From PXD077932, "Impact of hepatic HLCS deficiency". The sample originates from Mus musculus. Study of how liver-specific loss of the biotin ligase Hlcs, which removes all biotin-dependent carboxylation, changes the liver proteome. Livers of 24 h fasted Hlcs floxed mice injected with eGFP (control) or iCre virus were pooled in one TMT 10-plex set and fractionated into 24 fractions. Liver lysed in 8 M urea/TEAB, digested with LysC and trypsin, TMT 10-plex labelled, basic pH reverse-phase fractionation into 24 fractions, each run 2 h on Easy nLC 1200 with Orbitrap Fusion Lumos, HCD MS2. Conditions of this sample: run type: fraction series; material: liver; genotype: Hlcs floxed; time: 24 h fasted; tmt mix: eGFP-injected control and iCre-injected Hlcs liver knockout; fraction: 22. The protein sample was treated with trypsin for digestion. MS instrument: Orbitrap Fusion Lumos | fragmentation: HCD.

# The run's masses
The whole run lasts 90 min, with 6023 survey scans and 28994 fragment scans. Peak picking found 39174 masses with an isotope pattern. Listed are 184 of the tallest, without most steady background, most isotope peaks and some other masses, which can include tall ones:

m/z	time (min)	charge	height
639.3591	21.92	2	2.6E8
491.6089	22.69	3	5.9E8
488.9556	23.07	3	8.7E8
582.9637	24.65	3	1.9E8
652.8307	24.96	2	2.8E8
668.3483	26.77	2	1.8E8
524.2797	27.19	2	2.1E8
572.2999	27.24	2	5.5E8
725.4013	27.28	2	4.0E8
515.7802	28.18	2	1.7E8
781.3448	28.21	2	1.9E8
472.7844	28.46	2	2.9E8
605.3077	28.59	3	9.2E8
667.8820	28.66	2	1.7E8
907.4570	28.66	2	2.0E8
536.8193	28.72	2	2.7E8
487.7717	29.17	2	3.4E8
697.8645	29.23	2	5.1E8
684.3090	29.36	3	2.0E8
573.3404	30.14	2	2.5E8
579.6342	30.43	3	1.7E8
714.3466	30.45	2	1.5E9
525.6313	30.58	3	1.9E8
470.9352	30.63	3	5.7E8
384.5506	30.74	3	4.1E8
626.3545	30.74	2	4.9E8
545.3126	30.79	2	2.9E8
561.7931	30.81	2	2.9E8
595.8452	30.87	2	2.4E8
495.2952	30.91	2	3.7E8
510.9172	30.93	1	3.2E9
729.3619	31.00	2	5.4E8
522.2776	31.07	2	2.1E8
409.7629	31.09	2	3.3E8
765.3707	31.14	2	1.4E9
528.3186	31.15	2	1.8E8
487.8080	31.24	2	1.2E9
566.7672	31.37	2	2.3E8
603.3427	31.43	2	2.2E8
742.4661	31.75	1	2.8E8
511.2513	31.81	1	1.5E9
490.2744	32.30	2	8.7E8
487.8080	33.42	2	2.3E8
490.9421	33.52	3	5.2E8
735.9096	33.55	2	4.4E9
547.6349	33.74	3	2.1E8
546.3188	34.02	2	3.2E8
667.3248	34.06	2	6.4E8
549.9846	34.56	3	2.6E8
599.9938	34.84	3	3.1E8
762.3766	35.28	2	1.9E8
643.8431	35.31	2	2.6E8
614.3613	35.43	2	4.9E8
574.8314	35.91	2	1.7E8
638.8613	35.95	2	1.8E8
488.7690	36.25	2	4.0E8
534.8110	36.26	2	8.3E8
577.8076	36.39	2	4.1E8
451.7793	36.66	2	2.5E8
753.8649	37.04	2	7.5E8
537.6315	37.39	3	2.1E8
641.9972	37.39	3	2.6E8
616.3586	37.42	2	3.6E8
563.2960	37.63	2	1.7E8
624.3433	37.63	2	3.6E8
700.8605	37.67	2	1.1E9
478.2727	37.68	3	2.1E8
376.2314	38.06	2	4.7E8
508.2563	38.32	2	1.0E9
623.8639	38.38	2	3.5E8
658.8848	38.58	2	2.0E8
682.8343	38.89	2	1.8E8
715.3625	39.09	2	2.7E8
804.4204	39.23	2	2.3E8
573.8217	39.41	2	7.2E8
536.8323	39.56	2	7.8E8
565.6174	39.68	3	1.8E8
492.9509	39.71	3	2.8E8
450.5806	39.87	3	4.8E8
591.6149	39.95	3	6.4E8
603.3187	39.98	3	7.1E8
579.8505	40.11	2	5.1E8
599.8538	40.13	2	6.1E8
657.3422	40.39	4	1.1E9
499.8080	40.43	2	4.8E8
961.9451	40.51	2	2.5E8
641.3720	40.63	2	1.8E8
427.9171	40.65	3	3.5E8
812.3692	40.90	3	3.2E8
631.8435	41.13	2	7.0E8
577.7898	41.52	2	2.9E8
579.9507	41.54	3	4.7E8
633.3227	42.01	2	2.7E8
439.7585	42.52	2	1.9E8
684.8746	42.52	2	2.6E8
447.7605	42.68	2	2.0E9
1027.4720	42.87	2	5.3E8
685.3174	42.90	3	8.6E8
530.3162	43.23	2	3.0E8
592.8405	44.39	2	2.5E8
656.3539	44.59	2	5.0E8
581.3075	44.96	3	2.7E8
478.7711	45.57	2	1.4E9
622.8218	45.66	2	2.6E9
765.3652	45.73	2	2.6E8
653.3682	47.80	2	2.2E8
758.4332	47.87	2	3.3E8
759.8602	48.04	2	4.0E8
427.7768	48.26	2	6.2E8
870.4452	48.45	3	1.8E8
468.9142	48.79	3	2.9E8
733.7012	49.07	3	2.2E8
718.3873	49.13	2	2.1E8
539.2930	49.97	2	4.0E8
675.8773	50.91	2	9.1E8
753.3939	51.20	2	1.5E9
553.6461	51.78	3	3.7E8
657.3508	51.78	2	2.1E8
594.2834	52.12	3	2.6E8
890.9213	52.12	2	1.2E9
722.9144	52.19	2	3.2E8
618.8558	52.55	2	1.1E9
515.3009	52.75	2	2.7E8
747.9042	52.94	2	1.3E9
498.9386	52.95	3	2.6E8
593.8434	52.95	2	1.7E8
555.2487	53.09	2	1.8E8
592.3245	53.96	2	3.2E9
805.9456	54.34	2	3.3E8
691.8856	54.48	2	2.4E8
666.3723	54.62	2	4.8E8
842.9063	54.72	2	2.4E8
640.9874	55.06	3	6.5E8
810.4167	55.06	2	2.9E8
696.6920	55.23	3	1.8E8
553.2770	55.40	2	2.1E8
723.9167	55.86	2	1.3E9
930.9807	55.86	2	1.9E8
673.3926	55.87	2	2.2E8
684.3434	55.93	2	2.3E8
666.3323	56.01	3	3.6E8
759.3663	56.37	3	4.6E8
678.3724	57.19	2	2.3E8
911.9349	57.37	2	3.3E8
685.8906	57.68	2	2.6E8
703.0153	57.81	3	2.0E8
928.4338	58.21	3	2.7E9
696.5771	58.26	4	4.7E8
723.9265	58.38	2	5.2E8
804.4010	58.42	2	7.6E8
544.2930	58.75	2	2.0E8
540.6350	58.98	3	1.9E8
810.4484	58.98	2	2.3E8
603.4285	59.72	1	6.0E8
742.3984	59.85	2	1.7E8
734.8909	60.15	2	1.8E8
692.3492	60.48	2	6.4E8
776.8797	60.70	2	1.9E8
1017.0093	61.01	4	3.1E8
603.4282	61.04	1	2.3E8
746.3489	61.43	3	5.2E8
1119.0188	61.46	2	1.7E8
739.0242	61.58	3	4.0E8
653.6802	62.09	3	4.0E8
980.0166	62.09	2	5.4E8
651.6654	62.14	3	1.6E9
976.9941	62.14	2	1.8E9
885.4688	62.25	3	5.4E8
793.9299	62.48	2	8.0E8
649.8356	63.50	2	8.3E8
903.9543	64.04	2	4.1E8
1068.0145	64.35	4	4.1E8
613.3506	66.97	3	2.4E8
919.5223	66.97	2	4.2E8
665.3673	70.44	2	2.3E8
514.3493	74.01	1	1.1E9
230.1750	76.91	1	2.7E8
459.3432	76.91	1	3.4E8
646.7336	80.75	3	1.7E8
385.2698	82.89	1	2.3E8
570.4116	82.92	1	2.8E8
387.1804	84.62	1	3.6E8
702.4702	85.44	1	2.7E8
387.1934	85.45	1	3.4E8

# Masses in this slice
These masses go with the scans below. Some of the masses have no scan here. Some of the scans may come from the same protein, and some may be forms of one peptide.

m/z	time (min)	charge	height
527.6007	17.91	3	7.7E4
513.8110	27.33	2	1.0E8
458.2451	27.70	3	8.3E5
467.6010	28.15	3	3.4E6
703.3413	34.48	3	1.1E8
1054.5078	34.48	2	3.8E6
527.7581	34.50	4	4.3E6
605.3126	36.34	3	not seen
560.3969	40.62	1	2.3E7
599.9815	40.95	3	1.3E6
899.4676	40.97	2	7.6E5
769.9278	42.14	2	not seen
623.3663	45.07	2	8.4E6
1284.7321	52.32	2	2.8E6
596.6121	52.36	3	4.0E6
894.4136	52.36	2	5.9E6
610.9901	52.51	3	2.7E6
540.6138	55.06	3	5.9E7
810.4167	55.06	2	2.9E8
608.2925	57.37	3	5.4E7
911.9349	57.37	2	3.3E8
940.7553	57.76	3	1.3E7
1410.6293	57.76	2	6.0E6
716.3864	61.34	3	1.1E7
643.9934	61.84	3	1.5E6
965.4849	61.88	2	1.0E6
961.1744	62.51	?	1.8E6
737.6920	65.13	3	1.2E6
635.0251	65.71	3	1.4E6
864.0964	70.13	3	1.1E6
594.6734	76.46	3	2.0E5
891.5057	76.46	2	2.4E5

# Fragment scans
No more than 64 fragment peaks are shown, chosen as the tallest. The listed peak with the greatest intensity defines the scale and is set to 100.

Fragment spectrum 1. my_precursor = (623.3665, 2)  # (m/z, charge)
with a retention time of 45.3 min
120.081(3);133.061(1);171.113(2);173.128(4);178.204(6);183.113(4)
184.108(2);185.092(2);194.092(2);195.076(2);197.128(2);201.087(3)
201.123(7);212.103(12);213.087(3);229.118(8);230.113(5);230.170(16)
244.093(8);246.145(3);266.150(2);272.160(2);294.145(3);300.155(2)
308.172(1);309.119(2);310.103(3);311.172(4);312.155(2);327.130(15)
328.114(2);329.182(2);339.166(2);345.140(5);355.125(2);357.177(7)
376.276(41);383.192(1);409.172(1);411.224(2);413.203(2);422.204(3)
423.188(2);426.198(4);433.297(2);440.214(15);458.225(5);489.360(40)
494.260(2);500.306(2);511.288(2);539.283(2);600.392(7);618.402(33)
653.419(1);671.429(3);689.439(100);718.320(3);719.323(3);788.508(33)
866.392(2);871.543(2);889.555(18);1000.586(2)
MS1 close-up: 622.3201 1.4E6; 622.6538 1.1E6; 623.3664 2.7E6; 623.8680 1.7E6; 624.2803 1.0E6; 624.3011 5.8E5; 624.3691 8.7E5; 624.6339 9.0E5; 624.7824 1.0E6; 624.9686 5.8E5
Proposed sequence: LDQTVAELK[TMT6plex], secure
Protein: Tubulin-specific chaperone cofactor E-like protein (Tbcel, Q8C5W3)
Peak labels: 376.28 y1 | 489.36 y2 | 618.40 y3 | 689.44 y4 | 788.51 y5 | 889.56 y6 | 229.12 b2 | 357.18 b3 | 458.23 b4 | 600.39 y3-H2O | 671.43 y4-H2O | 871.54 y6-H2O | 1000.59 y7-NH3 | 500.31 y7-H2O²⁺ | 339.17 b3-H2O | 440.21 b4-H2O | 539.28 b5-H2O | 201.12 a2 | 329.18 a3 | 171.11 int. VA | 201.09 int. AE | 212.10 int. QT-H2O | 230.11 int. QT | 244.09 int. DQ | 272.16 int. TVA | 300.16 int. VAE | 327.13 int. DQT-H2O | 345.14 int. DQT | 230.17 whole tag

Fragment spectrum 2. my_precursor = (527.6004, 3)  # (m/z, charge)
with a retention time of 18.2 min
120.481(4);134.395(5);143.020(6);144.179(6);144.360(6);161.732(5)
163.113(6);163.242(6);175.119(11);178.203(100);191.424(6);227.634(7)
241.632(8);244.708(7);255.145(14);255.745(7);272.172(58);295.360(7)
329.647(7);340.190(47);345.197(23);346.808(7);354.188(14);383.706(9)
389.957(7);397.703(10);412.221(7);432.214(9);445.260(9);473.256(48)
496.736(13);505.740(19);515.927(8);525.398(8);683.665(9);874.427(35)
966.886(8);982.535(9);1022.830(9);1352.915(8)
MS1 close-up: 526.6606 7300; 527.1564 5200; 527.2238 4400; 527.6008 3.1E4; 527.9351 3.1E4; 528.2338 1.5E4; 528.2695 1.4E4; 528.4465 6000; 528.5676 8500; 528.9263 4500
Proposed sequence: [TMT6plex]-DQPHSSEVAEPR, secure
Protein: Consortin (Cnst, Q8CBC4)
Peak labels: 175.12 y1 | 272.17 y2 | 874.43 y8 | 345.20 b1 | 473.26 b2 | 354.19 b4²⁺ | 397.70 b5²⁺ | 505.74 b7²⁺ | 255.15 y2-NH3 | 432.21 b6-H2O²⁺ | 496.74 b7-H2O²⁺ | 445.26 a2

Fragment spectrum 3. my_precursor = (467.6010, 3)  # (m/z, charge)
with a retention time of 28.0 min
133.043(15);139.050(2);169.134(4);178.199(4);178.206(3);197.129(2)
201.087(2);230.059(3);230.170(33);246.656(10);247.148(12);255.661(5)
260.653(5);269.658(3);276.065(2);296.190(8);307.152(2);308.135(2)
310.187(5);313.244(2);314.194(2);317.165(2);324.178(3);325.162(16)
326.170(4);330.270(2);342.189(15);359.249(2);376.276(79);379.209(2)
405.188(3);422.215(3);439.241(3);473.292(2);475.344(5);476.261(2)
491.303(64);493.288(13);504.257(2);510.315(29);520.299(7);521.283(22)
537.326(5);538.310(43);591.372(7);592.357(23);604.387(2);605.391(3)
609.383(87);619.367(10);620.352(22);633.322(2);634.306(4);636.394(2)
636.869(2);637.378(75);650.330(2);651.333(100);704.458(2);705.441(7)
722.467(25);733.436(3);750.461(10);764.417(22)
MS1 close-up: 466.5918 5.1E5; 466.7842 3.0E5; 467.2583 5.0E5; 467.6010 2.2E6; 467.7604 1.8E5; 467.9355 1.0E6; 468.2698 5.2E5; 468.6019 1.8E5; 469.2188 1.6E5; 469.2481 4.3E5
Proposed sequence: QGRPVVIC[Carbamidomethyl]DK[TMT6plex], secure
Protein: Glutamine--fructose-6-phosphate aminotransferase [isomerizing] 1 (Gfpt1, P47856)
Peak labels: 376.28 y1 | 491.30 y2 | 651.33 y3 | 326.17 y3²⁺ | 764.42 y4 | 636.87 y9²⁺ | 342.19 b3 | 439.24 b4 | 538.31 b5 | 269.66 b5²⁺ | 637.38 b6 | 750.46 b7 | 359.25 y1-NH3 | 473.29 y2-H2O | 633.32 y3-H2O | 634.31 y3-NH3 | 317.17 y3-H2O²⁺ | 324.18 b3-H2O | 325.16 b3-NH3 | 422.22 b4-NH3 | 520.30 b5-H2O | 521.28 b5-NH3 | 260.65 b5-H2O²⁺ | 619.37 b6-H2O | 620.35 b6-NH3 | 310.19 b6-H2O²⁺ | 733.44 b7-NH3 | 504.26 b9-H2O²⁺ | 314.19 a3 | 510.32 a5 | 609.38 a6 | 722.47 a7 | 169.13 int. PV-CO | 197.13 int. PV | 276.07 int. C[Carbamidomethyl]D | 133.04 imm. C(cam) | 230.17 whole tag

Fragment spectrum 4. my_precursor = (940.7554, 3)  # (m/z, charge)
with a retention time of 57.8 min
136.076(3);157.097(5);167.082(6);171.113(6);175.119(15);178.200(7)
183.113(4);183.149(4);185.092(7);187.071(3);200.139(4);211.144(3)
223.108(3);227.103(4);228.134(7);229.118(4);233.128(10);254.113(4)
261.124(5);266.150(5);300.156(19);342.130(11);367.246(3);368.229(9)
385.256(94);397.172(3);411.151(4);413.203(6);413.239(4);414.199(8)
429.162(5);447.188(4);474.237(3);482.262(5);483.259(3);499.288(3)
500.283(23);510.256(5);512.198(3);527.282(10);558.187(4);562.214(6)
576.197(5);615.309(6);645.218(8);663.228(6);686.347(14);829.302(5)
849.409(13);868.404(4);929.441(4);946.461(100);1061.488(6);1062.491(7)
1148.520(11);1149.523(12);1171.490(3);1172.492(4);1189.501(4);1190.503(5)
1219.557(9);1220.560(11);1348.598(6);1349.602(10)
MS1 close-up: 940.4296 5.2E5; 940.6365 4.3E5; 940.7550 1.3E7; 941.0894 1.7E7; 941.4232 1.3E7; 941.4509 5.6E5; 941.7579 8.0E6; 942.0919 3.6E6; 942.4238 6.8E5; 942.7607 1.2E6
Proposed sequence: IGELNPEDSM[Oxidation]SPSVEASDPYADDPIR, secure
Protein: Sulfite oxidase, mitochondrial (Suox, Q8R086)
Peak labels: 175.12 y1 | 385.26 y3 | 500.28 y4 | 615.31 y5 | 686.35 y6 | 849.41 y7 | 946.46 y8 | 1061.49 y9 | 1148.52 y10 | 1219.56 y11 | 1348.60 y12 | 171.11 b2 | 300.16 b3 | 413.24 b4 | 527.28 b5 | 868.40 b8 | 1189.50 b11 | 367.25 y3-H2O | 368.23 y3-NH3 | 483.26 y4-NH3 | 929.44 y8-NH3 | 510.26 b5-NH3 | 1171.49 b11-H2O | 499.29 a5 | 157.10 int. SP-CO | 167.08 int. SP-H2O | 183.15 int. PI-CO | 185.09 int. SP | 187.07 int. GE | 200.14 int. LN-CO | 211.14 int. PI | 227.10 int. PE | 228.13 int. LN | 229.12 int. VE | 233.13 int. PY-CO | 261.12 int. PY | 342.13 int. PED | 413.20 int. PSVE | 414.20 int. GELN | 429.16 int. PEDS | 447.19 int. DPYA | 562.21 int. PYADD | 576.20 int. PEDSM[Oxidation] | 663.23 int. PEDSM[Oxidation]S | 136.08 imm. Y | 1062.49 y9 isotope | 1149.52 y10 isotope | 1172.49 b11-H2O isotope | 1190.50 b11 isotope | 1220.56 y11 isotope | 1349.60 y12 isotope

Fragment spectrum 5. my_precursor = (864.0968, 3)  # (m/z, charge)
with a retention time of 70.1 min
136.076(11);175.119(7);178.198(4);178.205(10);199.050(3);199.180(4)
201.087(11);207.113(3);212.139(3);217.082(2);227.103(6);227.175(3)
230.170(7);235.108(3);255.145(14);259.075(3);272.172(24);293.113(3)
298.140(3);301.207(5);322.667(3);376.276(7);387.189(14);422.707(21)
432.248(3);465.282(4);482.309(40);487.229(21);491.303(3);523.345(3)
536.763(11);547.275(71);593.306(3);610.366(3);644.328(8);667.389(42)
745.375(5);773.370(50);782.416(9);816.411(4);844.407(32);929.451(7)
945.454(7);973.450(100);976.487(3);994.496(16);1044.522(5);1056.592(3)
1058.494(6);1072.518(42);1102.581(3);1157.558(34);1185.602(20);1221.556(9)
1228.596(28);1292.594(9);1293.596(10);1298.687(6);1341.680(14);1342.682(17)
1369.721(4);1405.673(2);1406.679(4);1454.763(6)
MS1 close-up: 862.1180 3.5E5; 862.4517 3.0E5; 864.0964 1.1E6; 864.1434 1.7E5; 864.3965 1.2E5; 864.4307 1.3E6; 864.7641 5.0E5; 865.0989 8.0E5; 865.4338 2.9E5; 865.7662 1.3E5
Proposed sequence: [TMT6plex]-AMDPEAEVLLAYEM[Oxidation]N[Deamidated]GQPLPR, secure
Protein: Sulfite oxidase, mitochondrial (Suox, Q8R086)
Peak labels: 175.12 y1 | 272.17 y2 | 482.31 y4 | 610.37 y5 | 667.39 y6 | 782.42 y7 | 929.45 y8 | 1058.49 y9 | 1221.56 y10 | 1292.59 y11 | 1405.67 y12 | 301.21 b1 | 432.25 b2 | 547.28 b3 | 644.33 b4 | 773.37 b5 | 844.41 b6 | 973.45 b7 | 1072.52 b8 | 1185.60 b9 | 1298.69 b10 | 1369.72 b11 | 255.15 y2-NH3 | 465.28 y4-NH3 | 994.50 y9-CH4SO | 1157.56 y10-CH4SO | 1228.60 y11-CH4SO | 1341.68 y12-CH4SO | 1454.76 y13-CH4SO | 745.38 a5 | 816.41 a6 | 945.45 a7 | 1044.52 a8 | 199.18 int. LL-CO | 201.09 int. EA | 207.11 int. AY-CO | 227.10 int. PE | 227.18 int. LL | 235.11 int. AY | 293.11 int. YE | 298.14 int. PEA | 136.08 imm. Y | 230.17 whole tag | 1293.60 y11 isotope | 1342.68 y12-CH4SO isotope | 1406.68 y12 isotope

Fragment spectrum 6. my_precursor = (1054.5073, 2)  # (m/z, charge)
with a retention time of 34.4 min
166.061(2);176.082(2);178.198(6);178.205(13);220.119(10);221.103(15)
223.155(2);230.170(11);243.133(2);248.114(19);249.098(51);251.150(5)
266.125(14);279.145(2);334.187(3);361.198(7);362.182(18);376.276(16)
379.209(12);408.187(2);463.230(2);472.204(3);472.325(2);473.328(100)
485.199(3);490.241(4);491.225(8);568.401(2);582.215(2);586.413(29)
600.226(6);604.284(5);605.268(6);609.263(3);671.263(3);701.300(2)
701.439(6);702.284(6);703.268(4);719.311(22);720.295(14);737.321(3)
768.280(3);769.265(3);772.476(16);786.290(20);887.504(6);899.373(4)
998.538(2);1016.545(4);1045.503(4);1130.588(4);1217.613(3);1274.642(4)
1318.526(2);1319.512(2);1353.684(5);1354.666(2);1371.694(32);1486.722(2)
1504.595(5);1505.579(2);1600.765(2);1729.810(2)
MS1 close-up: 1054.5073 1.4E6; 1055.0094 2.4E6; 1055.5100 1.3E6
Proposed sequence: QHLENDPGSNEDADIPK[TMT6plex], secure
Protein: Thioredoxin-like protein 1 (Txnl1, Q8CDN6)
Peak labels: 376.28 y1 | 473.33 y2 | 586.41 y3 | 701.44 y4 | 772.48 y5 | 887.50 y6 | 1016.55 y7 | 1130.59 y8 | 1217.61 y9 | 1274.64 y10 | 1371.69 y11 | 1486.72 y12 | 1600.77 y13 | 1729.81 y14 | 266.13 b2 | 379.21 b3 | 737.32 b6 | 568.40 y3-H2O | 998.54 y7-H2O | 1353.68 y11-H2O | 1354.67 y11-NH3 | 248.11 b2-H2O | 249.10 b2-NH3 | 361.20 b3-H2O | 362.18 b3-NH3 | 490.24 b4-H2O | 491.23 b4-NH3 | 604.28 b5-H2O | 605.27 b5-NH3 | 719.31 b6-H2O | 720.30 b6-NH3 | 1318.53 b12-H2O | 1319.51 b12-NH3 | 1504.60 b14-H2O | 1505.58 b14-NH3 | 1045.50 p-H2O²⁺ | 223.16 int. HL-CO | 243.13 int. LE | 251.15 int. HL | 472.20 int. LEND | 485.20 int. PGSNE | 600.23 int. PGSNED | 230.17 whole tag

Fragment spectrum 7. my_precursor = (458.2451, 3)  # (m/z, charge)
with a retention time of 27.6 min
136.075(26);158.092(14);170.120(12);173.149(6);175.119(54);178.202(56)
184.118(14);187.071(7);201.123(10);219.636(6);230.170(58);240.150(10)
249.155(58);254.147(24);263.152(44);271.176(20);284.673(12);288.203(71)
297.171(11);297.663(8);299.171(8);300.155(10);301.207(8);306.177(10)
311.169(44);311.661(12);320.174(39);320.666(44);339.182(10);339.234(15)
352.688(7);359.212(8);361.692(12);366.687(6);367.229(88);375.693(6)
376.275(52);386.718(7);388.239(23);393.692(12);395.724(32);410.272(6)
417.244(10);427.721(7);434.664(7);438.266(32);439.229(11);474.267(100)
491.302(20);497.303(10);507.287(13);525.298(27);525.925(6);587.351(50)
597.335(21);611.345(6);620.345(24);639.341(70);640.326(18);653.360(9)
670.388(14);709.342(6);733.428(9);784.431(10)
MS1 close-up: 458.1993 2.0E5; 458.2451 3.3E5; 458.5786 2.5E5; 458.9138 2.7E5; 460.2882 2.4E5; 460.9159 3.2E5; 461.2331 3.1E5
Proposed sequence: [TMT6plex]-HASNM[Oxidation]LGELR, secure
Protein: Vacuolar protein sorting-associated protein 35 (Vps35, Q9EQH3)
Peak labels: 175.12 y1 | 288.20 y2 | 417.24 y3 | 474.27 y4 | 587.35 y5 | 367.23 b1 | 184.12 b1²⁺ | 438.27 b2 | 219.64 b2²⁺ | 525.30 b3 | 263.15 b3²⁺ | 639.34 b4 | 320.17 b4²⁺ | 393.69 b5²⁺ | 158.09 y1-NH3 | 271.18 y2-NH3 | 670.39 y6-CH4SO | 784.43 y7-CH4SO | 507.29 b3-H2O | 254.15 b3-H2O²⁺ | 311.17 b4-H2O²⁺ | 311.66 b4-NH3²⁺ | 339.23 a1 | 410.27 a2 | 497.30 a3 | 611.35 a4 | 187.07 int. GE | 300.16 int. LGE | 230.17 whole tag

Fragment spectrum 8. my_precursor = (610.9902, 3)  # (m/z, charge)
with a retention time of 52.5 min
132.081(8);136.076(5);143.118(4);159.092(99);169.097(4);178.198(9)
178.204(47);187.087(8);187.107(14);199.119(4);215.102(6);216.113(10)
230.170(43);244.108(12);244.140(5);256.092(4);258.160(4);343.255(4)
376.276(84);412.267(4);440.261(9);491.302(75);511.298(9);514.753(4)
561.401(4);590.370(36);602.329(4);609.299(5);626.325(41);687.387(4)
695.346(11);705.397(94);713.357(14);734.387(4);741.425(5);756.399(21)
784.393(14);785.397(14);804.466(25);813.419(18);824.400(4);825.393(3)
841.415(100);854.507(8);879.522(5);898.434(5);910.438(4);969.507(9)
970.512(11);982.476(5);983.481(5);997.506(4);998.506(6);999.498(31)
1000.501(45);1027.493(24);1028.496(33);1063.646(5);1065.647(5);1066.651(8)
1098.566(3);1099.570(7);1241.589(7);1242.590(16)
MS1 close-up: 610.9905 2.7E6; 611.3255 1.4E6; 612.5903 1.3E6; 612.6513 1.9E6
Proposed sequence: RSPVADSAGWVDVDK[TMT6plex], secure
Protein: Sulfide:quinone oxidoreductase, mitochondrial (Sqor, Q9R112)
Peak labels: 376.28 y1 | 491.30 y2 | 590.37 y3 | 705.40 y4 | 804.47 y5 | 244.14 b2 | 440.26 b4 | 511.30 b5 | 626.33 b6 | 713.36 b7 | 784.39 b8 | 841.42 b9 | 1027.49 b10 | 1241.59 b12 | 687.39 y4-H2O | 609.30 b6-NH3 | 695.35 b7-H2O | 412.27 a4 | 756.40 a8 | 813.42 a9 | 999.50 a10 | 187.11 int. VD-CO | 215.10 int. VD | 216.11 int. GW-CO | 244.11 int. GW | 159.09 imm. W | 230.17 whole tag

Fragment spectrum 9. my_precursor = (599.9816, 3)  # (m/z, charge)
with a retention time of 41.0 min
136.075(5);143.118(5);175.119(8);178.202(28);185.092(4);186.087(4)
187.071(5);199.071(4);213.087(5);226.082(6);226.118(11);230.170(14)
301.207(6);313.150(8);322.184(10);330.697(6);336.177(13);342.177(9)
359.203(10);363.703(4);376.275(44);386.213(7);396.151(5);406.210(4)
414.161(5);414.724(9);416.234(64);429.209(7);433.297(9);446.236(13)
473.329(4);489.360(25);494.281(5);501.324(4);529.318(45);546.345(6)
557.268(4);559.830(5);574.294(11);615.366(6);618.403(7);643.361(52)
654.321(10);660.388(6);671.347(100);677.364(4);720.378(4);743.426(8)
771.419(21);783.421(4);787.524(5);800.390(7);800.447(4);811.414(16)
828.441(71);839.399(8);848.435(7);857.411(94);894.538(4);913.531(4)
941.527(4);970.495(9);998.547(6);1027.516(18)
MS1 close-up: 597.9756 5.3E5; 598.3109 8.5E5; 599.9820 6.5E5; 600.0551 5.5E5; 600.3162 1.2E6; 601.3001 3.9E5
Proposed sequence: [TMT6plex]-ADLNQGIGEPQSPSR, secure
Protein: EF-hand domain-containing protein D2 (Efhd2, Q9D8Y0)
Peak labels: 175.12 y1 | 359.20 y3 | 446.24 y4 | 574.29 y5 | 671.35 y6 | 336.18 y6²⁺ | 800.39 y7 | 857.41 y8 | 429.21 y8²⁺ | 970.50 y9 | 1027.52 y10 | 301.21 b1 | 416.23 b2 | 529.32 b3 | 643.36 b4 | 771.42 b5 | 828.44 b6 | 941.53 b7 | 998.55 b8 | 342.18 y3-NH3 | 557.27 y5-NH3 | 654.32 y6-NH3 | 839.40 y8-H2O | 811.41 b6-NH3 | 501.32 a3 | 615.37 a4 | 743.43 a5 | 800.45 a6 | 913.53 a7 | 185.09 int. SP | 186.09 int. QG | 187.07 int. GE | 226.12 int. PQ | 313.15 int. PQS | 230.17 whole tag

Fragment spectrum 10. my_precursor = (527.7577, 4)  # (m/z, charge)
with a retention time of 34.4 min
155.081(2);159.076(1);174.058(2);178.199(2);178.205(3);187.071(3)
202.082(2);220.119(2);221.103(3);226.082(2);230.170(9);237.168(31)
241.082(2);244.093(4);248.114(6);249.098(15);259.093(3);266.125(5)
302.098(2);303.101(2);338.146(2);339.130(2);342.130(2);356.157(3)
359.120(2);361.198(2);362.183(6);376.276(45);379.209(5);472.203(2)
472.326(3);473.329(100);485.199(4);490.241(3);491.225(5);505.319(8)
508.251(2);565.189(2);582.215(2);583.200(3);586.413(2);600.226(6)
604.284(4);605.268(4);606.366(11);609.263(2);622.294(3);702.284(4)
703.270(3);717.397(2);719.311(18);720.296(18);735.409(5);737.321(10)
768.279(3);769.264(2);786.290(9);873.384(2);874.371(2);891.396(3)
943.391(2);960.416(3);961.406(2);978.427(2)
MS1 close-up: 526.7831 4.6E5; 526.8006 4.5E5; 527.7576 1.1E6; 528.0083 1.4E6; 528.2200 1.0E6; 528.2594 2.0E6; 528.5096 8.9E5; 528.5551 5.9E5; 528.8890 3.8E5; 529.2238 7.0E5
The same neutral mass as scan 6, at another charge and at about the same time. Recurring here: that scan's b2, b3, b6, y1, y2 and y3.
Proposed sequence: QHLENDPGSNEDADIPK[TMT6plex], secure
Protein: Thioredoxin-like protein 1 (Txnl1, Q8CDN6)
Peak labels: 376.28 y1 | 473.33 y2 | 237.17 y2²⁺ | 586.41 y3 | 266.13 b2 | 379.21 b3 | 508.25 b4 | 622.29 b5 | 737.32 b6 | 891.40 b8 | 978.43 b9 | 248.11 b2-H2O | 249.10 b2-NH3 | 361.20 b3-H2O | 362.18 b3-NH3 | 490.24 b4-H2O | 491.23 b4-NH3 | 604.28 b5-H2O | 605.27 b5-NH3 | 719.31 b6-H2O | 720.30 b6-NH3 | 873.38 b8-H2O | 874.37 b8-NH3 | 960.42 b9-H2O | 961.41 b9-NH3 | 155.08 int. PG | 159.08 int. DA-CO | 187.07 int. DA | 202.08 int. SN | 226.08 int. EN-H2O | 244.09 int. EN | 302.10 int. DAD | 356.16 int. PGSN | 359.12 int. END | 472.20 int. LEND | 485.20 int. PGSNE | 600.23 int. PGSNED | 230.17 whole tag

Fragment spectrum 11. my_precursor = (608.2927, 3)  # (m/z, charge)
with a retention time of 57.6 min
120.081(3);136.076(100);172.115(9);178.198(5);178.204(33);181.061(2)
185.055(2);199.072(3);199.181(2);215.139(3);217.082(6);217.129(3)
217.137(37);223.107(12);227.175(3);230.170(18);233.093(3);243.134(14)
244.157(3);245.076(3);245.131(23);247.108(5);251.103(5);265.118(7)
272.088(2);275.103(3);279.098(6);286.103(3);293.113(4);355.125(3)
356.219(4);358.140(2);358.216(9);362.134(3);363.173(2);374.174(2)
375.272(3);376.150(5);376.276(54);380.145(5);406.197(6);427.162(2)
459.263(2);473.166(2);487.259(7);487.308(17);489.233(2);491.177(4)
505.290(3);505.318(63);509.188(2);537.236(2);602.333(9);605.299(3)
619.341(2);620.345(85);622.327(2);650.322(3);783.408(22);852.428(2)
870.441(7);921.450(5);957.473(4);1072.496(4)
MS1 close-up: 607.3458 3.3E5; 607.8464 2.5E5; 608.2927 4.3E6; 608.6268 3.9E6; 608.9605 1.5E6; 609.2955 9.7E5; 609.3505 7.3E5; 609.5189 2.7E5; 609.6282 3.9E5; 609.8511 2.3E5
Proposed sequence: MLLEYTDSSYDEK[TMT6plex], secure
Protein: Glutathione S-transferase Mu 1 (Gstm1, P10649)
Peak labels: 376.28 y1 | 505.32 y2 | 620.35 y3 | 783.41 y4 | 870.44 y5 | 957.47 y6 | 1072.50 y7 | 245.13 b2 | 358.22 b3 | 487.26 b4 | 650.32 b5 | 487.31 y2-H2O | 244.16 y2-H2O²⁺ | 602.33 y3-H2O | 852.43 y5-H2O | 217.14 a2 | 459.26 a4 | 622.33 a5 | 199.07 int. TD-H2O | 199.18 int. LL-CO | 215.14 int. LE-CO | 217.08 int. TD | 223.11 int. SY-CO | 227.18 int. LL | 233.09 int. SY-H2O | 243.13 int. LE | 245.08 int. DE | 247.11 int. YT-H2O | 251.10 int. SY | 265.12 int. YT | 275.10 int. EY-H2O | 279.10 int. YD | 293.11 int. EY | 356.22 int. LLE | 362.13 int. YTD-H2O | 380.15 int. YTD | 406.20 int. LEY | 509.19 int. EYTD | 136.08 imm. Y | 230.17 whole tag

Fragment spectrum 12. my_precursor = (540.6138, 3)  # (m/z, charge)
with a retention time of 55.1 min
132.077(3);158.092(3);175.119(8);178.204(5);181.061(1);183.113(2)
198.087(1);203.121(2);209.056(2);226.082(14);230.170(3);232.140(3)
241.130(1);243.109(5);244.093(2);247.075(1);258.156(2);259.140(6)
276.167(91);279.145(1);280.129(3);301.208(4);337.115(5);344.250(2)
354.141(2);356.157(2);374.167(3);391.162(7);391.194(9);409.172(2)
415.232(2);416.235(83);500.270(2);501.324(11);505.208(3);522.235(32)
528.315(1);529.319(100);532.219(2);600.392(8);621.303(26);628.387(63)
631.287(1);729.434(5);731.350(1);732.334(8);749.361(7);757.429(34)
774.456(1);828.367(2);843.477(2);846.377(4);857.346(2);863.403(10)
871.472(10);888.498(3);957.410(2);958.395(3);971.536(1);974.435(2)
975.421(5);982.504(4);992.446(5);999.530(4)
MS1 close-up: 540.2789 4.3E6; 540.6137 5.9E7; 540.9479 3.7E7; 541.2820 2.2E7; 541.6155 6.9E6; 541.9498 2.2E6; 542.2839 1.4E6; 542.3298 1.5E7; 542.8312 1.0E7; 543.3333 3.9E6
Proposed sequence: [TMT6plex]-ADIVENQVMDTR, secure
Protein: Glutathione S-transferase Mu 1 (Gstm1, P10649)
Peak labels: 175.12 y1 | 276.17 y2 | 391.19 y3 | 522.24 y4 | 621.30 y5 | 749.36 y6 | 863.40 y7 | 992.45 y8 | 301.21 b1 | 416.24 b2 | 529.32 b3 | 628.39 b4 | 757.43 b5 | 871.47 b6 | 999.53 b7 | 158.09 y1-NH3 | 258.16 y2-H2O | 259.14 y2-NH3 | 374.17 y3-NH3 | 505.21 y4-NH3 | 731.35 y6-H2O | 732.33 y6-NH3 | 846.38 y7-NH3 | 974.44 y8-H2O | 975.42 y8-NH3 | 982.50 b7-NH3 | 501.32 a3 | 600.39 a4 | 729.43 a5 | 843.48 a6 | 971.54 a7 | 226.08 int. EN-H2O | 243.11 int. NQ | 244.09 int. EN | 247.08 int. MD | 230.17 whole tag

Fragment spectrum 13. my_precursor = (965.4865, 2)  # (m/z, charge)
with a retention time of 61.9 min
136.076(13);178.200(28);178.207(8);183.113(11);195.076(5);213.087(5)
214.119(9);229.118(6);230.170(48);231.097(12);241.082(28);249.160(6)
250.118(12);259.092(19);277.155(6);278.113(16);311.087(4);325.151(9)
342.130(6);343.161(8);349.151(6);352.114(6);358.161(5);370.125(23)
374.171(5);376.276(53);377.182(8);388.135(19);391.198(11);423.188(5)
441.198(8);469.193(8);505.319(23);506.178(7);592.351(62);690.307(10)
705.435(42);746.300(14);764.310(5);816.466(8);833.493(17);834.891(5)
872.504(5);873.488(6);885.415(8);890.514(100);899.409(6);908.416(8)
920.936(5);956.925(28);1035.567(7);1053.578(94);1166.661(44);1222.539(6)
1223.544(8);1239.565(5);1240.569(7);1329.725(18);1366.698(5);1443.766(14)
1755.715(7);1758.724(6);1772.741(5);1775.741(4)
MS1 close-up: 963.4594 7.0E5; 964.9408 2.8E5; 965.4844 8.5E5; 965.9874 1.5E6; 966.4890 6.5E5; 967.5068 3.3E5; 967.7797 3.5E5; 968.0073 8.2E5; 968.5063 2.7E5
Proposed sequence: EEEVNYLYGQLSEK[TMT6plex], secure
Protein: Golgb1 protein (Golgb1, B2RWW2)
Peak labels: 376.28 y1 | 505.32 y2 | 592.35 y3 | 705.44 y4 | 833.49 y5 | 890.51 y6 | 1053.58 y7 | 1166.66 y8 | 1329.73 y9 | 1443.77 y10 | 259.09 b2 | 388.14 b3 | 764.31 b6 | 816.47 y5-NH3 | 872.50 y6-H2O | 873.49 y6-NH3 | 1035.57 y7-H2O | 241.08 b2-H2O | 370.13 b3-H2O | 469.19 b4-H2O | 746.30 b6-H2O | 231.10 a2 | 214.12 int. VN | 229.12 int. EV | 249.16 int. YL-CO | 250.12 int. NY-CO | 277.16 int. YL | 278.11 int. NY | 325.15 int. EVN-H2O | 343.16 int. EVN | 349.15 int. YGQ | 358.16 int. EEV | 377.18 int. VNY | 391.20 int. NYL | 136.08 imm. Y | 230.17 whole tag

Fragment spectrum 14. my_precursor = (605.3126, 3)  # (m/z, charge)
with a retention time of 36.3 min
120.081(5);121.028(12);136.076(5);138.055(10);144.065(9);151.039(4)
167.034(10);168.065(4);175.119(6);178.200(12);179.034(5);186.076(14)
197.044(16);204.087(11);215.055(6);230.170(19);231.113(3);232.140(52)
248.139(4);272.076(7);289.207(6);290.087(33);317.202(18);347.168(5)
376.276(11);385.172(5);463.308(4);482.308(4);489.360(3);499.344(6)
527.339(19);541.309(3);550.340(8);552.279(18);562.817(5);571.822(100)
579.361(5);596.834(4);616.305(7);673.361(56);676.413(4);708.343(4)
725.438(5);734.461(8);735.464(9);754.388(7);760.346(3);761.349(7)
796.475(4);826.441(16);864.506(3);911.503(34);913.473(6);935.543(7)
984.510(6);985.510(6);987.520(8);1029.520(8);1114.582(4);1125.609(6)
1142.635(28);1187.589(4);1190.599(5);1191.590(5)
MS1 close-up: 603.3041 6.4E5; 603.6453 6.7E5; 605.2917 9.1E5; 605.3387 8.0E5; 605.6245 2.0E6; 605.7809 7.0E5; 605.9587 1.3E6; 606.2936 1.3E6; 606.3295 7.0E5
Proposed sequence: [TMT6plex]-TM[Oxidation]TEDQEALSSK[TMT6plex], probable
Protein: GRIP and coiled-coil domain-containing protein 2 (Gcc2, Q8CHG3)
Peak labels: 376.28 y1 | 463.31 y2 | 550.34 y3 | 734.46 y5 | 708.34 b4 | 230.17 whole tag

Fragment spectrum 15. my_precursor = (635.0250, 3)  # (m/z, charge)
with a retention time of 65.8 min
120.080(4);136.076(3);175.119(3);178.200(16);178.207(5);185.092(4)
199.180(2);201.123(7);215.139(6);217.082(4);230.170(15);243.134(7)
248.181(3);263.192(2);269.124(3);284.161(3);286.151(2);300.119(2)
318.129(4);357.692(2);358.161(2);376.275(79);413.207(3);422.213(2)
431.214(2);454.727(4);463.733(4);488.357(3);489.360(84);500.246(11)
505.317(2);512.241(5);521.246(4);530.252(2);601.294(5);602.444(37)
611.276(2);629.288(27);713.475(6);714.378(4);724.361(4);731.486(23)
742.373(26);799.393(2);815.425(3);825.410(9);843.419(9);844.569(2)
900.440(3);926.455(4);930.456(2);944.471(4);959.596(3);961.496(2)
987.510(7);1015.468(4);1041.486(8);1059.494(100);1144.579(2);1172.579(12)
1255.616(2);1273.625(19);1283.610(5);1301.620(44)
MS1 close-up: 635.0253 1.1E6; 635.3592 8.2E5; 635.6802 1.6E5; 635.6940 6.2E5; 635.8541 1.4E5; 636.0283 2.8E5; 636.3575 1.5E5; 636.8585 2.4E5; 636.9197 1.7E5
Proposed sequence: ERVDELTTDLEILK[TMT6plex], secure
Protein: Dynactin subunit 1 (Dctn1, O08788)
Peak labels: 376.28 y1 | 489.36 y2 | 602.44 y3 | 731.49 y4 | 844.57 y5 | 959.60 y6 | 286.15 b2 | 500.25 b4 | 629.29 b5 | 742.37 b6 | 843.42 b7 | 422.21 b7²⁺ | 944.47 b8 | 1059.49 b9 | 530.25 b9²⁺ | 1172.58 b10 | 1301.62 b11 | 713.48 y4-H2O | 269.12 b2-NH3 | 611.28 b5-H2O | 724.36 b6-H2O | 825.41 b7-H2O | 413.21 b7-H2O²⁺ | 926.46 b8-H2O | 463.73 b8-H2O²⁺ | 1041.49 b9-H2O | 521.25 b9-H2O²⁺ | 1283.61 b11-H2O | 601.29 a5 | 714.38 a6 | 815.43 a7 | 1144.58 a10 | 1273.63 a11 | 215.14 int. LT | 217.08 int. TD | 243.13 int. EL | 300.12 int. TTD-H2O | 318.13 int. TTD | 358.16 int. DEL | 431.21 int. LTTD | 230.17 whole tag

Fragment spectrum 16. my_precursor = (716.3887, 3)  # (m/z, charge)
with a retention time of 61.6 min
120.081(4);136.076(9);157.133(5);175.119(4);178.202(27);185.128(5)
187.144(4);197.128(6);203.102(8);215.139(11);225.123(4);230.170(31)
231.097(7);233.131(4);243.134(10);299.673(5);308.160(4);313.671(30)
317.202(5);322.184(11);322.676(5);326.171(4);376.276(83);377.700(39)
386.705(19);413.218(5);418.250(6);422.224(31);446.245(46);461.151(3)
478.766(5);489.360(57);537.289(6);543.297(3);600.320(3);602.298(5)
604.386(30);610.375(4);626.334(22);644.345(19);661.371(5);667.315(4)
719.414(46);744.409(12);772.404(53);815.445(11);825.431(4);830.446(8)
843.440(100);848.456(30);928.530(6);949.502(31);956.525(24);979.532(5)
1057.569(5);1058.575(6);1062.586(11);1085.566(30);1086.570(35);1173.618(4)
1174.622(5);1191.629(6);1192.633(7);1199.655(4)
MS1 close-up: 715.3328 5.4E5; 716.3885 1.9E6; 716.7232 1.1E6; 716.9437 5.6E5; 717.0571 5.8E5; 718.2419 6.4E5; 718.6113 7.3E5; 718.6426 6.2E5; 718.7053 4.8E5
Proposed sequence: [TMT6plex]-SEPTQALELTEDDIK[TMT6plex], secure
Protein: Thioredoxin-like protein 1 (Txnl1, Q8CDN6)
Peak labels: 376.28 y1 | 489.36 y2 | 604.39 y3 | 719.41 y4 | 848.46 y5 | 949.50 y6 | 1062.59 y7 | 1191.63 y8 | 317.20 b1 | 446.25 b2 | 543.30 b3 | 644.35 b4 | 772.40 b5 | 843.44 b6 | 956.53 b7 | 1085.57 b8 | 830.45 y5-H2O | 1173.62 y8-H2O | 626.33 b4-H2O | 825.43 b6-H2O | 418.25 a2 | 744.41 a5 | 815.45 a6 | 928.53 a7 | 1057.57 a8 | 157.13 int. AL-CO | 185.13 int. AL | 187.14 int. LT-CO | 197.13 int. LT-H2O | 203.10 int. TE-CO | 215.14 int. LT | 225.12 int. LE-H2O | 231.10 int. TE | 243.13 int. LE | 461.15 int. TEDD | 230.17 whole tag | 1058.58 a8 isotope | 1086.57 b8 isotope | 1174.62 y8-H2O isotope | 1192.63 y8 isotope

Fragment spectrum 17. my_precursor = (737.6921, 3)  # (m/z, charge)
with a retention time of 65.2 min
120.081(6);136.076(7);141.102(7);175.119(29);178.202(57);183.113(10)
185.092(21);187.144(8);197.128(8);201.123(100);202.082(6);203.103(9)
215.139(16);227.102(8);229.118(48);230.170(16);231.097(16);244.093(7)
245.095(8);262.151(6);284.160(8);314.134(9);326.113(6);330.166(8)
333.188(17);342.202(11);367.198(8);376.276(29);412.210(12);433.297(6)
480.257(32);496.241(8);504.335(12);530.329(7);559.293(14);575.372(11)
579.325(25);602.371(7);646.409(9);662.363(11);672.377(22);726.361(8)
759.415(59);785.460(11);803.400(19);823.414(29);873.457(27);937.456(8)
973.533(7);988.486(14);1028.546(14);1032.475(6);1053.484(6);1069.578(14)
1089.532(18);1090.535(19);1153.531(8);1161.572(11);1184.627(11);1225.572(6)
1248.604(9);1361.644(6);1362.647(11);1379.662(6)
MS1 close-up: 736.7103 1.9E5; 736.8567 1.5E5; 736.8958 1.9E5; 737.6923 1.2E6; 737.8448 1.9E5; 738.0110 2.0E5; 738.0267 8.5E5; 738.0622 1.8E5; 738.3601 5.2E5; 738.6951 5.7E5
Proposed sequence: DIITTELNSATDNPM[Oxidation]VFASR, secure
Protein: Histidine ammonia-lyase (Hal, P35492)
Peak labels: 175.12 y1 | 262.15 y2 | 333.19 y3 | 480.26 y4 | 579.33 y5 | 726.36 y6 | 823.41 y7 | 412.21 y7²⁺ | 937.46 y8 | 1153.53 y10 | 229.12 b2 | 342.20 b3 | 662.36 y6-CH4SO | 759.42 y7-CH4SO | 873.46 y8-CH4SO | 988.49 y9-CH4SO | 1089.53 y10-CH4SO | 1361.64 y13-CH4SO | 201.12 a2 | 120.08 imm. F | 1090.54 y10-CH4SO isotope

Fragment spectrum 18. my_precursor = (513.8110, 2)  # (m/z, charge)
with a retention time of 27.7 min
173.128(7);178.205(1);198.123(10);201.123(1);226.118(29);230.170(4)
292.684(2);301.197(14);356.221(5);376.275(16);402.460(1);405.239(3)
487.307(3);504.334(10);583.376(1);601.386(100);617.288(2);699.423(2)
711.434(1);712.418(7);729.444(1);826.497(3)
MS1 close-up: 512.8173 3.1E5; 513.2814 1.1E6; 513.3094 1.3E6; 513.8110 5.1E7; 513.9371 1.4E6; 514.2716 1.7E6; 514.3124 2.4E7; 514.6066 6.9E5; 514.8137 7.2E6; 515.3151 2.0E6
Proposed sequence: none found

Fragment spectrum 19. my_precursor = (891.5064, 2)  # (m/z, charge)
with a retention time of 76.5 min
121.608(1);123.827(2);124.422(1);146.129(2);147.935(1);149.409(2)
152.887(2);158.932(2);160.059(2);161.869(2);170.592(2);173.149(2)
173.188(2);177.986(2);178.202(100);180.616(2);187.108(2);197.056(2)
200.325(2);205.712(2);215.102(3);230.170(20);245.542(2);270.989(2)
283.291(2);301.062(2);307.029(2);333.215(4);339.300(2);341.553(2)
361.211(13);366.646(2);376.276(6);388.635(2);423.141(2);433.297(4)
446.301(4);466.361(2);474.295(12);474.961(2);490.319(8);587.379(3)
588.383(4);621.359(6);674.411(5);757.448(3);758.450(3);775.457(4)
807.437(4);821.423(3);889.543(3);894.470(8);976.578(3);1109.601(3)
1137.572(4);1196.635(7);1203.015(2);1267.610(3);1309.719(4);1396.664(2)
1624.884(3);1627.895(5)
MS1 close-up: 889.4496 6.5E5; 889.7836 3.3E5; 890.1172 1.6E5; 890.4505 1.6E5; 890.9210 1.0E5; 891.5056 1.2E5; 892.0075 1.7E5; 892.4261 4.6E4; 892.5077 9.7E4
Proposed sequence: [TMT6plex]-MILSTISWMGGK[TMT6plex], secure
Protein: Cell cycle control protein 50A (Tmem30a, Q8VEK0)
Peak labels: 376.28 y1 | 433.30 y2 | 490.32 y3 | 621.36 y4 | 807.44 y5 | 894.47 y6 | 361.21 b1 | 474.30 b2 | 587.38 b3 | 674.41 b4 | 775.46 b5 | 757.45 b5-H2O | 333.22 a1 | 446.30 a2 | 230.17 whole tag

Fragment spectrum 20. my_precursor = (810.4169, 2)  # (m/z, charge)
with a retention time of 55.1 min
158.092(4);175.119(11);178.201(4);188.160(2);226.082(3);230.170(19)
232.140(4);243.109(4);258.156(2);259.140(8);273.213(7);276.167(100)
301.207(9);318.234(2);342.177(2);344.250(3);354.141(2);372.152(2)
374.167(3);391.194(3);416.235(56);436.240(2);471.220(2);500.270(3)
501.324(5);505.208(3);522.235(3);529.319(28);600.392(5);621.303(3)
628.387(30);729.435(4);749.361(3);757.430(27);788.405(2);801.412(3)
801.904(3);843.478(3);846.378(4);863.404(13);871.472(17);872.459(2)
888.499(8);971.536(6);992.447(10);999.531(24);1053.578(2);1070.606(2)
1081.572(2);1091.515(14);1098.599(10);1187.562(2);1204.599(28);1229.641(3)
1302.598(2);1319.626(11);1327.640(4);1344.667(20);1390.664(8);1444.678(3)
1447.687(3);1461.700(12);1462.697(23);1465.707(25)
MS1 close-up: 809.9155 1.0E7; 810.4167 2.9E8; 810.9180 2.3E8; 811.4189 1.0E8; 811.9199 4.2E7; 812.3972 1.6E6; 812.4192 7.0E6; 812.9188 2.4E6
The same neutral mass as scan 12, in a different charge state and at about the same time. Shared peaks include that scan's y1, y2, y3, y4, y5, y6, y7 and y8.
Proposed sequence: [TMT6plex]-ADIVENQVMDTR, secure
Protein: Glutathione S-transferase Mu 1 (Gstm1, P10649)
Peak labels: 175.12 y1 | 276.17 y2 | 391.19 y3 | 522.24 y4 | 621.30 y5 | 749.36 y6 | 863.40 y7 | 992.45 y8 | 1091.52 y9 | 1204.60 y10 | 1319.63 y11 | 301.21 b1 | 416.24 b2 | 529.32 b3 | 628.39 b4 | 757.43 b5 | 871.47 b6 | 999.53 b7 | 1098.60 b8 | 1229.64 b9 | 1344.67 b10 | 158.09 y1-NH3 | 258.16 y2-H2O | 259.14 y2-NH3 | 374.17 y3-NH3 | 505.21 y4-NH3 | 846.38 y7-NH3 | 1302.60 y11-NH3 | 1081.57 b8-NH3 | 1327.64 b10-NH3 | 273.21 a1 | 501.32 a3 | 600.39 a4 | 729.44 a5 | 843.48 a6 | 971.54 a7 | 1070.61 a8 | 801.41 p-H2O²⁺ | 801.90 p-NH3²⁺ | 243.11 int. NQ | 342.18 int. NQV | 354.14 int. ENQ-H2O | 372.15 int. ENQ | 471.22 int. VENQ | 230.17 whole tag

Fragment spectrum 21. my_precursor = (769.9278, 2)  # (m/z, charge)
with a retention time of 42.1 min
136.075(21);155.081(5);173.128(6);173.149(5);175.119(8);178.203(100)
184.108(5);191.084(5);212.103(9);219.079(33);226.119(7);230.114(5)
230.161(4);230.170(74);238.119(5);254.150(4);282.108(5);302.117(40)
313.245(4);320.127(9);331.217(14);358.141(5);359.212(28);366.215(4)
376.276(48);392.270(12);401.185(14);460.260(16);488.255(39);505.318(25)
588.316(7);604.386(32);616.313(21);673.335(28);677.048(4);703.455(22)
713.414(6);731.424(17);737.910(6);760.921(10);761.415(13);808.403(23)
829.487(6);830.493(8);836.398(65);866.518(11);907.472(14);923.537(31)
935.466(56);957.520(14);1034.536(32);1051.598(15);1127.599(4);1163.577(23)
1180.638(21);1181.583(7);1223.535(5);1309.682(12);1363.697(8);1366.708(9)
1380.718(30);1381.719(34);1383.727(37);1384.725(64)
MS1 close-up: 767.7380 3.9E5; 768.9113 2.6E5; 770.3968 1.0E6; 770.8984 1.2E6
Proposed sequence: [TMT6plex]-EEQGYVVEK[TMT6plex], secure
Protein: GRIP and coiled-coil domain-containing protein 2 (Gcc2, Q8CHG3)
Peak labels: 376.28 y1 | 505.32 y2 | 604.39 y3 | 703.46 y4 | 866.52 y5 | 923.54 y6 | 1051.60 y7 | 1180.64 y8 | 359.21 b1 | 488.26 b2 | 616.31 b3 | 673.34 b4 | 836.40 b5 | 935.47 b6 | 1034.54 b7 | 1163.58 b8 | 331.22 a1 | 460.26 a2 | 588.32 a3 | 808.40 a5 | 907.47 a6 | 760.92 p-H2O²⁺ | 761.42 p-NH3²⁺ | 136.08 imm. Y | 230.17 whole tag

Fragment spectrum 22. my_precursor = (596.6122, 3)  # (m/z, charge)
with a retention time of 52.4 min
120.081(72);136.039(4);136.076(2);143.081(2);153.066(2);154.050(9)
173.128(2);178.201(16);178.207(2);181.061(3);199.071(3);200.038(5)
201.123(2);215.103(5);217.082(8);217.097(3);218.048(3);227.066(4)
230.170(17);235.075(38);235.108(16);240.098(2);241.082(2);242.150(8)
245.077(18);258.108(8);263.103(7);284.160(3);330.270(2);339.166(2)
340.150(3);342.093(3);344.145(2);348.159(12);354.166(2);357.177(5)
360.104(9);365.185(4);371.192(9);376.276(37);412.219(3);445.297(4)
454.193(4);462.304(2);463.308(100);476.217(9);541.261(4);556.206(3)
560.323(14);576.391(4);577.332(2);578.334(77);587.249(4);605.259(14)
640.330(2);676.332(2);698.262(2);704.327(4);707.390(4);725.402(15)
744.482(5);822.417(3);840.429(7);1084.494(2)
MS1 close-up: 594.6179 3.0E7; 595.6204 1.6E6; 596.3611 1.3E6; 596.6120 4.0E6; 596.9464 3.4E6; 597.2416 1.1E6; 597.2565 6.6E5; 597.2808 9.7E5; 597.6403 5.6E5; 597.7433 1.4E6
Proposed sequence: SM[Oxidation]IQEVDEDFDSK[TMT6plex], secure
Protein: EF-hand domain-containing protein D2 (Efhd2, Q9D8Y0)
Peak labels: 376.28 y1 | 463.31 y2 | 578.33 y3 | 725.40 y4 | 840.43 y5 | 1084.49 y7 | 235.08 b2 | 348.16 b3 | 476.22 b4 | 605.26 b5 | 704.33 b6 | 445.30 y2-H2O | 560.32 y3-H2O | 707.39 y4-H2O | 822.42 y5-H2O | 284.16 b3-CH4SO | 412.22 b4-CH4SO | 541.26 b5-CH4SO | 587.25 b5-H2O | 640.33 b6-CH4SO | 676.33 a6 | 215.10 int. VD | 217.08 int. DE-CO | 227.07 int. DE-H2O | 235.11 int. DF-CO | 240.10 int. QE-H2O | 242.15 int. IQ | 245.08 int. DE | 258.11 int. QE | 263.10 int. DF | 339.17 int. QEV-H2O | 342.09 int. DED-H2O | 344.15 int. EVD | 357.18 int. QEV | 360.10 int. DED | 371.19 int. IQE | 120.08 imm. F | 230.17 whole tag

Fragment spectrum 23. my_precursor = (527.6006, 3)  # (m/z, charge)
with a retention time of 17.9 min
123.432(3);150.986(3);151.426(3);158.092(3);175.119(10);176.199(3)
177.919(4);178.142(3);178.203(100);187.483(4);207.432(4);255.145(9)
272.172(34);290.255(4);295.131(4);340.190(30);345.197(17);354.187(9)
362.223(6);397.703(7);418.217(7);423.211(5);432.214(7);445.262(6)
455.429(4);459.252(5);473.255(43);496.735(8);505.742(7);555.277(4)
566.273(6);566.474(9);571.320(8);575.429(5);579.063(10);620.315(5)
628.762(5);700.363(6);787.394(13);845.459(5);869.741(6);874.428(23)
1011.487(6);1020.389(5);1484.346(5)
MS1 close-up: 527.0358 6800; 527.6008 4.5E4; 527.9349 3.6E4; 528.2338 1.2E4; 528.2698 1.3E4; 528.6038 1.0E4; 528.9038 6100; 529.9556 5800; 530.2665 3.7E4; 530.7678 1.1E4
The same precursor as scan 2 and at about the same time. Recurring here: scan 2's b1, b2, b4²⁺, b5²⁺, b7²⁺, y1, y2 and y8.
Proposed sequence: [TMT6plex]-DQPHSSEVAEPR, secure
Protein: Consortin (Cnst, Q8CBC4)
Peak labels: 175.12 y1 | 272.17 y2 | 571.32 y5 | 700.36 y6 | 787.39 y7 | 874.43 y8 | 1011.49 y9 | 345.20 b1 | 473.26 b2 | 354.19 b4²⁺ | 397.70 b5²⁺ | 505.74 b7²⁺ | 555.28 b8²⁺ | 158.09 y1-NH3 | 255.15 y2-NH3 | 432.21 b6-H2O²⁺ | 496.74 b7-H2O²⁺ | 445.26 a2

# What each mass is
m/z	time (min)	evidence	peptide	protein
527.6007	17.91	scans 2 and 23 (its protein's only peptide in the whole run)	[TMT6plex]-DQPHSSEVAEPR	Cnst (rests on one peptide)
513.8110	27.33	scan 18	unknown	-
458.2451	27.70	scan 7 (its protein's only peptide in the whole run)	[TMT6plex]-HASNM[Oxidation]LGELR	Vps35 (rests on one peptide)
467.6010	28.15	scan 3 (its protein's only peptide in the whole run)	QGRPVVIC[Carbamidomethyl]DK[TMT6plex]	Gfpt1 (rests on one peptide)
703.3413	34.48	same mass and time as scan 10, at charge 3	QHLENDPGSNEDADIPK[TMT6plex]	Txnl1
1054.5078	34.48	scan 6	QHLENDPGSNEDADIPK[TMT6plex]	Txnl1
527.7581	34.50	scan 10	QHLENDPGSNEDADIPK[TMT6plex]	Txnl1
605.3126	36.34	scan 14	[TMT6plex]-TM[Oxidation]TEDQEALSSK[TMT6plex]	Gcc2
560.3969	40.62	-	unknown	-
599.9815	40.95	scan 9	[TMT6plex]-ADLNQGIGEPQSPSR	Efhd2
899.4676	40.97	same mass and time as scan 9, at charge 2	[TMT6plex]-ADLNQGIGEPQSPSR	Efhd2
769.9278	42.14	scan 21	[TMT6plex]-EEQGYVVEK[TMT6plex]	Gcc2
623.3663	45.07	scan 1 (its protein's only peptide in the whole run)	LDQTVAELK[TMT6plex]	Tbcel (rests on one peptide)
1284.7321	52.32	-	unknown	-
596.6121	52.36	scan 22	SM[Oxidation]IQEVDEDFDSK[TMT6plex]	Efhd2
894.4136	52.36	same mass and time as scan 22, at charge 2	SM[Oxidation]IQEVDEDFDSK[TMT6plex]	Efhd2
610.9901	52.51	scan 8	RSPVADSAGWVDVDK[TMT6plex]	Sqor
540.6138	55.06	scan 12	[TMT6plex]-ADIVENQVMDTR	Gstm1
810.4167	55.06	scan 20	[TMT6plex]-ADIVENQVMDTR	Gstm1
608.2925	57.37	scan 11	MLLEYTDSSYDEK[TMT6plex]	Gstm1
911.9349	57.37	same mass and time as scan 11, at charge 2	MLLEYTDSSYDEK[TMT6plex]	Gstm1
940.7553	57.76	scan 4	IGELNPEDSM[Oxidation]SPSVEASDPYADDPIR	Suox
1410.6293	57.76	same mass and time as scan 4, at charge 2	IGELNPEDSM[Oxidation]SPSVEASDPYADDPIR	Suox
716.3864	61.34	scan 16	[TMT6plex]-SEPTQALELTEDDIK[TMT6plex]	Txnl1
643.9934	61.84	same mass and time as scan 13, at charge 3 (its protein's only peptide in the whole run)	EEEVNYLYGQLSEK[TMT6plex]	Golgb1 (rests on one peptide)
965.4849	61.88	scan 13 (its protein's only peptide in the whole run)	EEEVNYLYGQLSEK[TMT6plex]	Golgb1 (rests on one peptide)
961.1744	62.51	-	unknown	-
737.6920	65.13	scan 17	DIITTELNSATDNPM[Oxidation]VFASR	Hal
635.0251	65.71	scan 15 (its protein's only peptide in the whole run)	ERVDELTTDLEILK[TMT6plex]	Dctn1 (rests on one peptide)
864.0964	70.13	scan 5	[TMT6plex]-AMDPEAEVLLAYEM[Oxidation]N[Deamidated]GQPLPR	Suox
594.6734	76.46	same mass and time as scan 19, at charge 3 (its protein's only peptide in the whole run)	[TMT6plex]-MILSTISWMGGK[TMT6plex]	Tmem30a (rests on one peptide)
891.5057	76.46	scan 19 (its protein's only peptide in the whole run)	[TMT6plex]-MILSTISWMGGK[TMT6plex]	Tmem30a (rests on one peptide)

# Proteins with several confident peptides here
- Scans 4 and 5: 2 peptides of Sulfite oxidase, mitochondrial (Suox, Q8R086). These scans cover residues 158-183 and 340-360 of its 546 residues.
- Scans 6, 10 and 16: 2 peptides of Thioredoxin-like protein 1 (Txnl1, Q8CDN6). These scans cover residues 105-121 and 212-226 of its 289 residues.
- Scans 9 and 22: 2 peptides of EF-hand domain-containing protein D2 (Efhd2, Q9D8Y0). These scans cover residues 63-77 and 135-147 of its 240 residues.
- Scans 11, 12 and 20: 2 peptides of Glutathione S-transferase Mu 1 (Gstm1, P10649). These scans cover residues 19-31 and 97-108 of its 218 residues.
- Scans 14 and 21: 2 peptides of GRIP and coiled-coil domain-containing protein 2 (Gcc2, Q8CHG3). These scans cover residues 390-398 and 667-678 of its 1680 residues.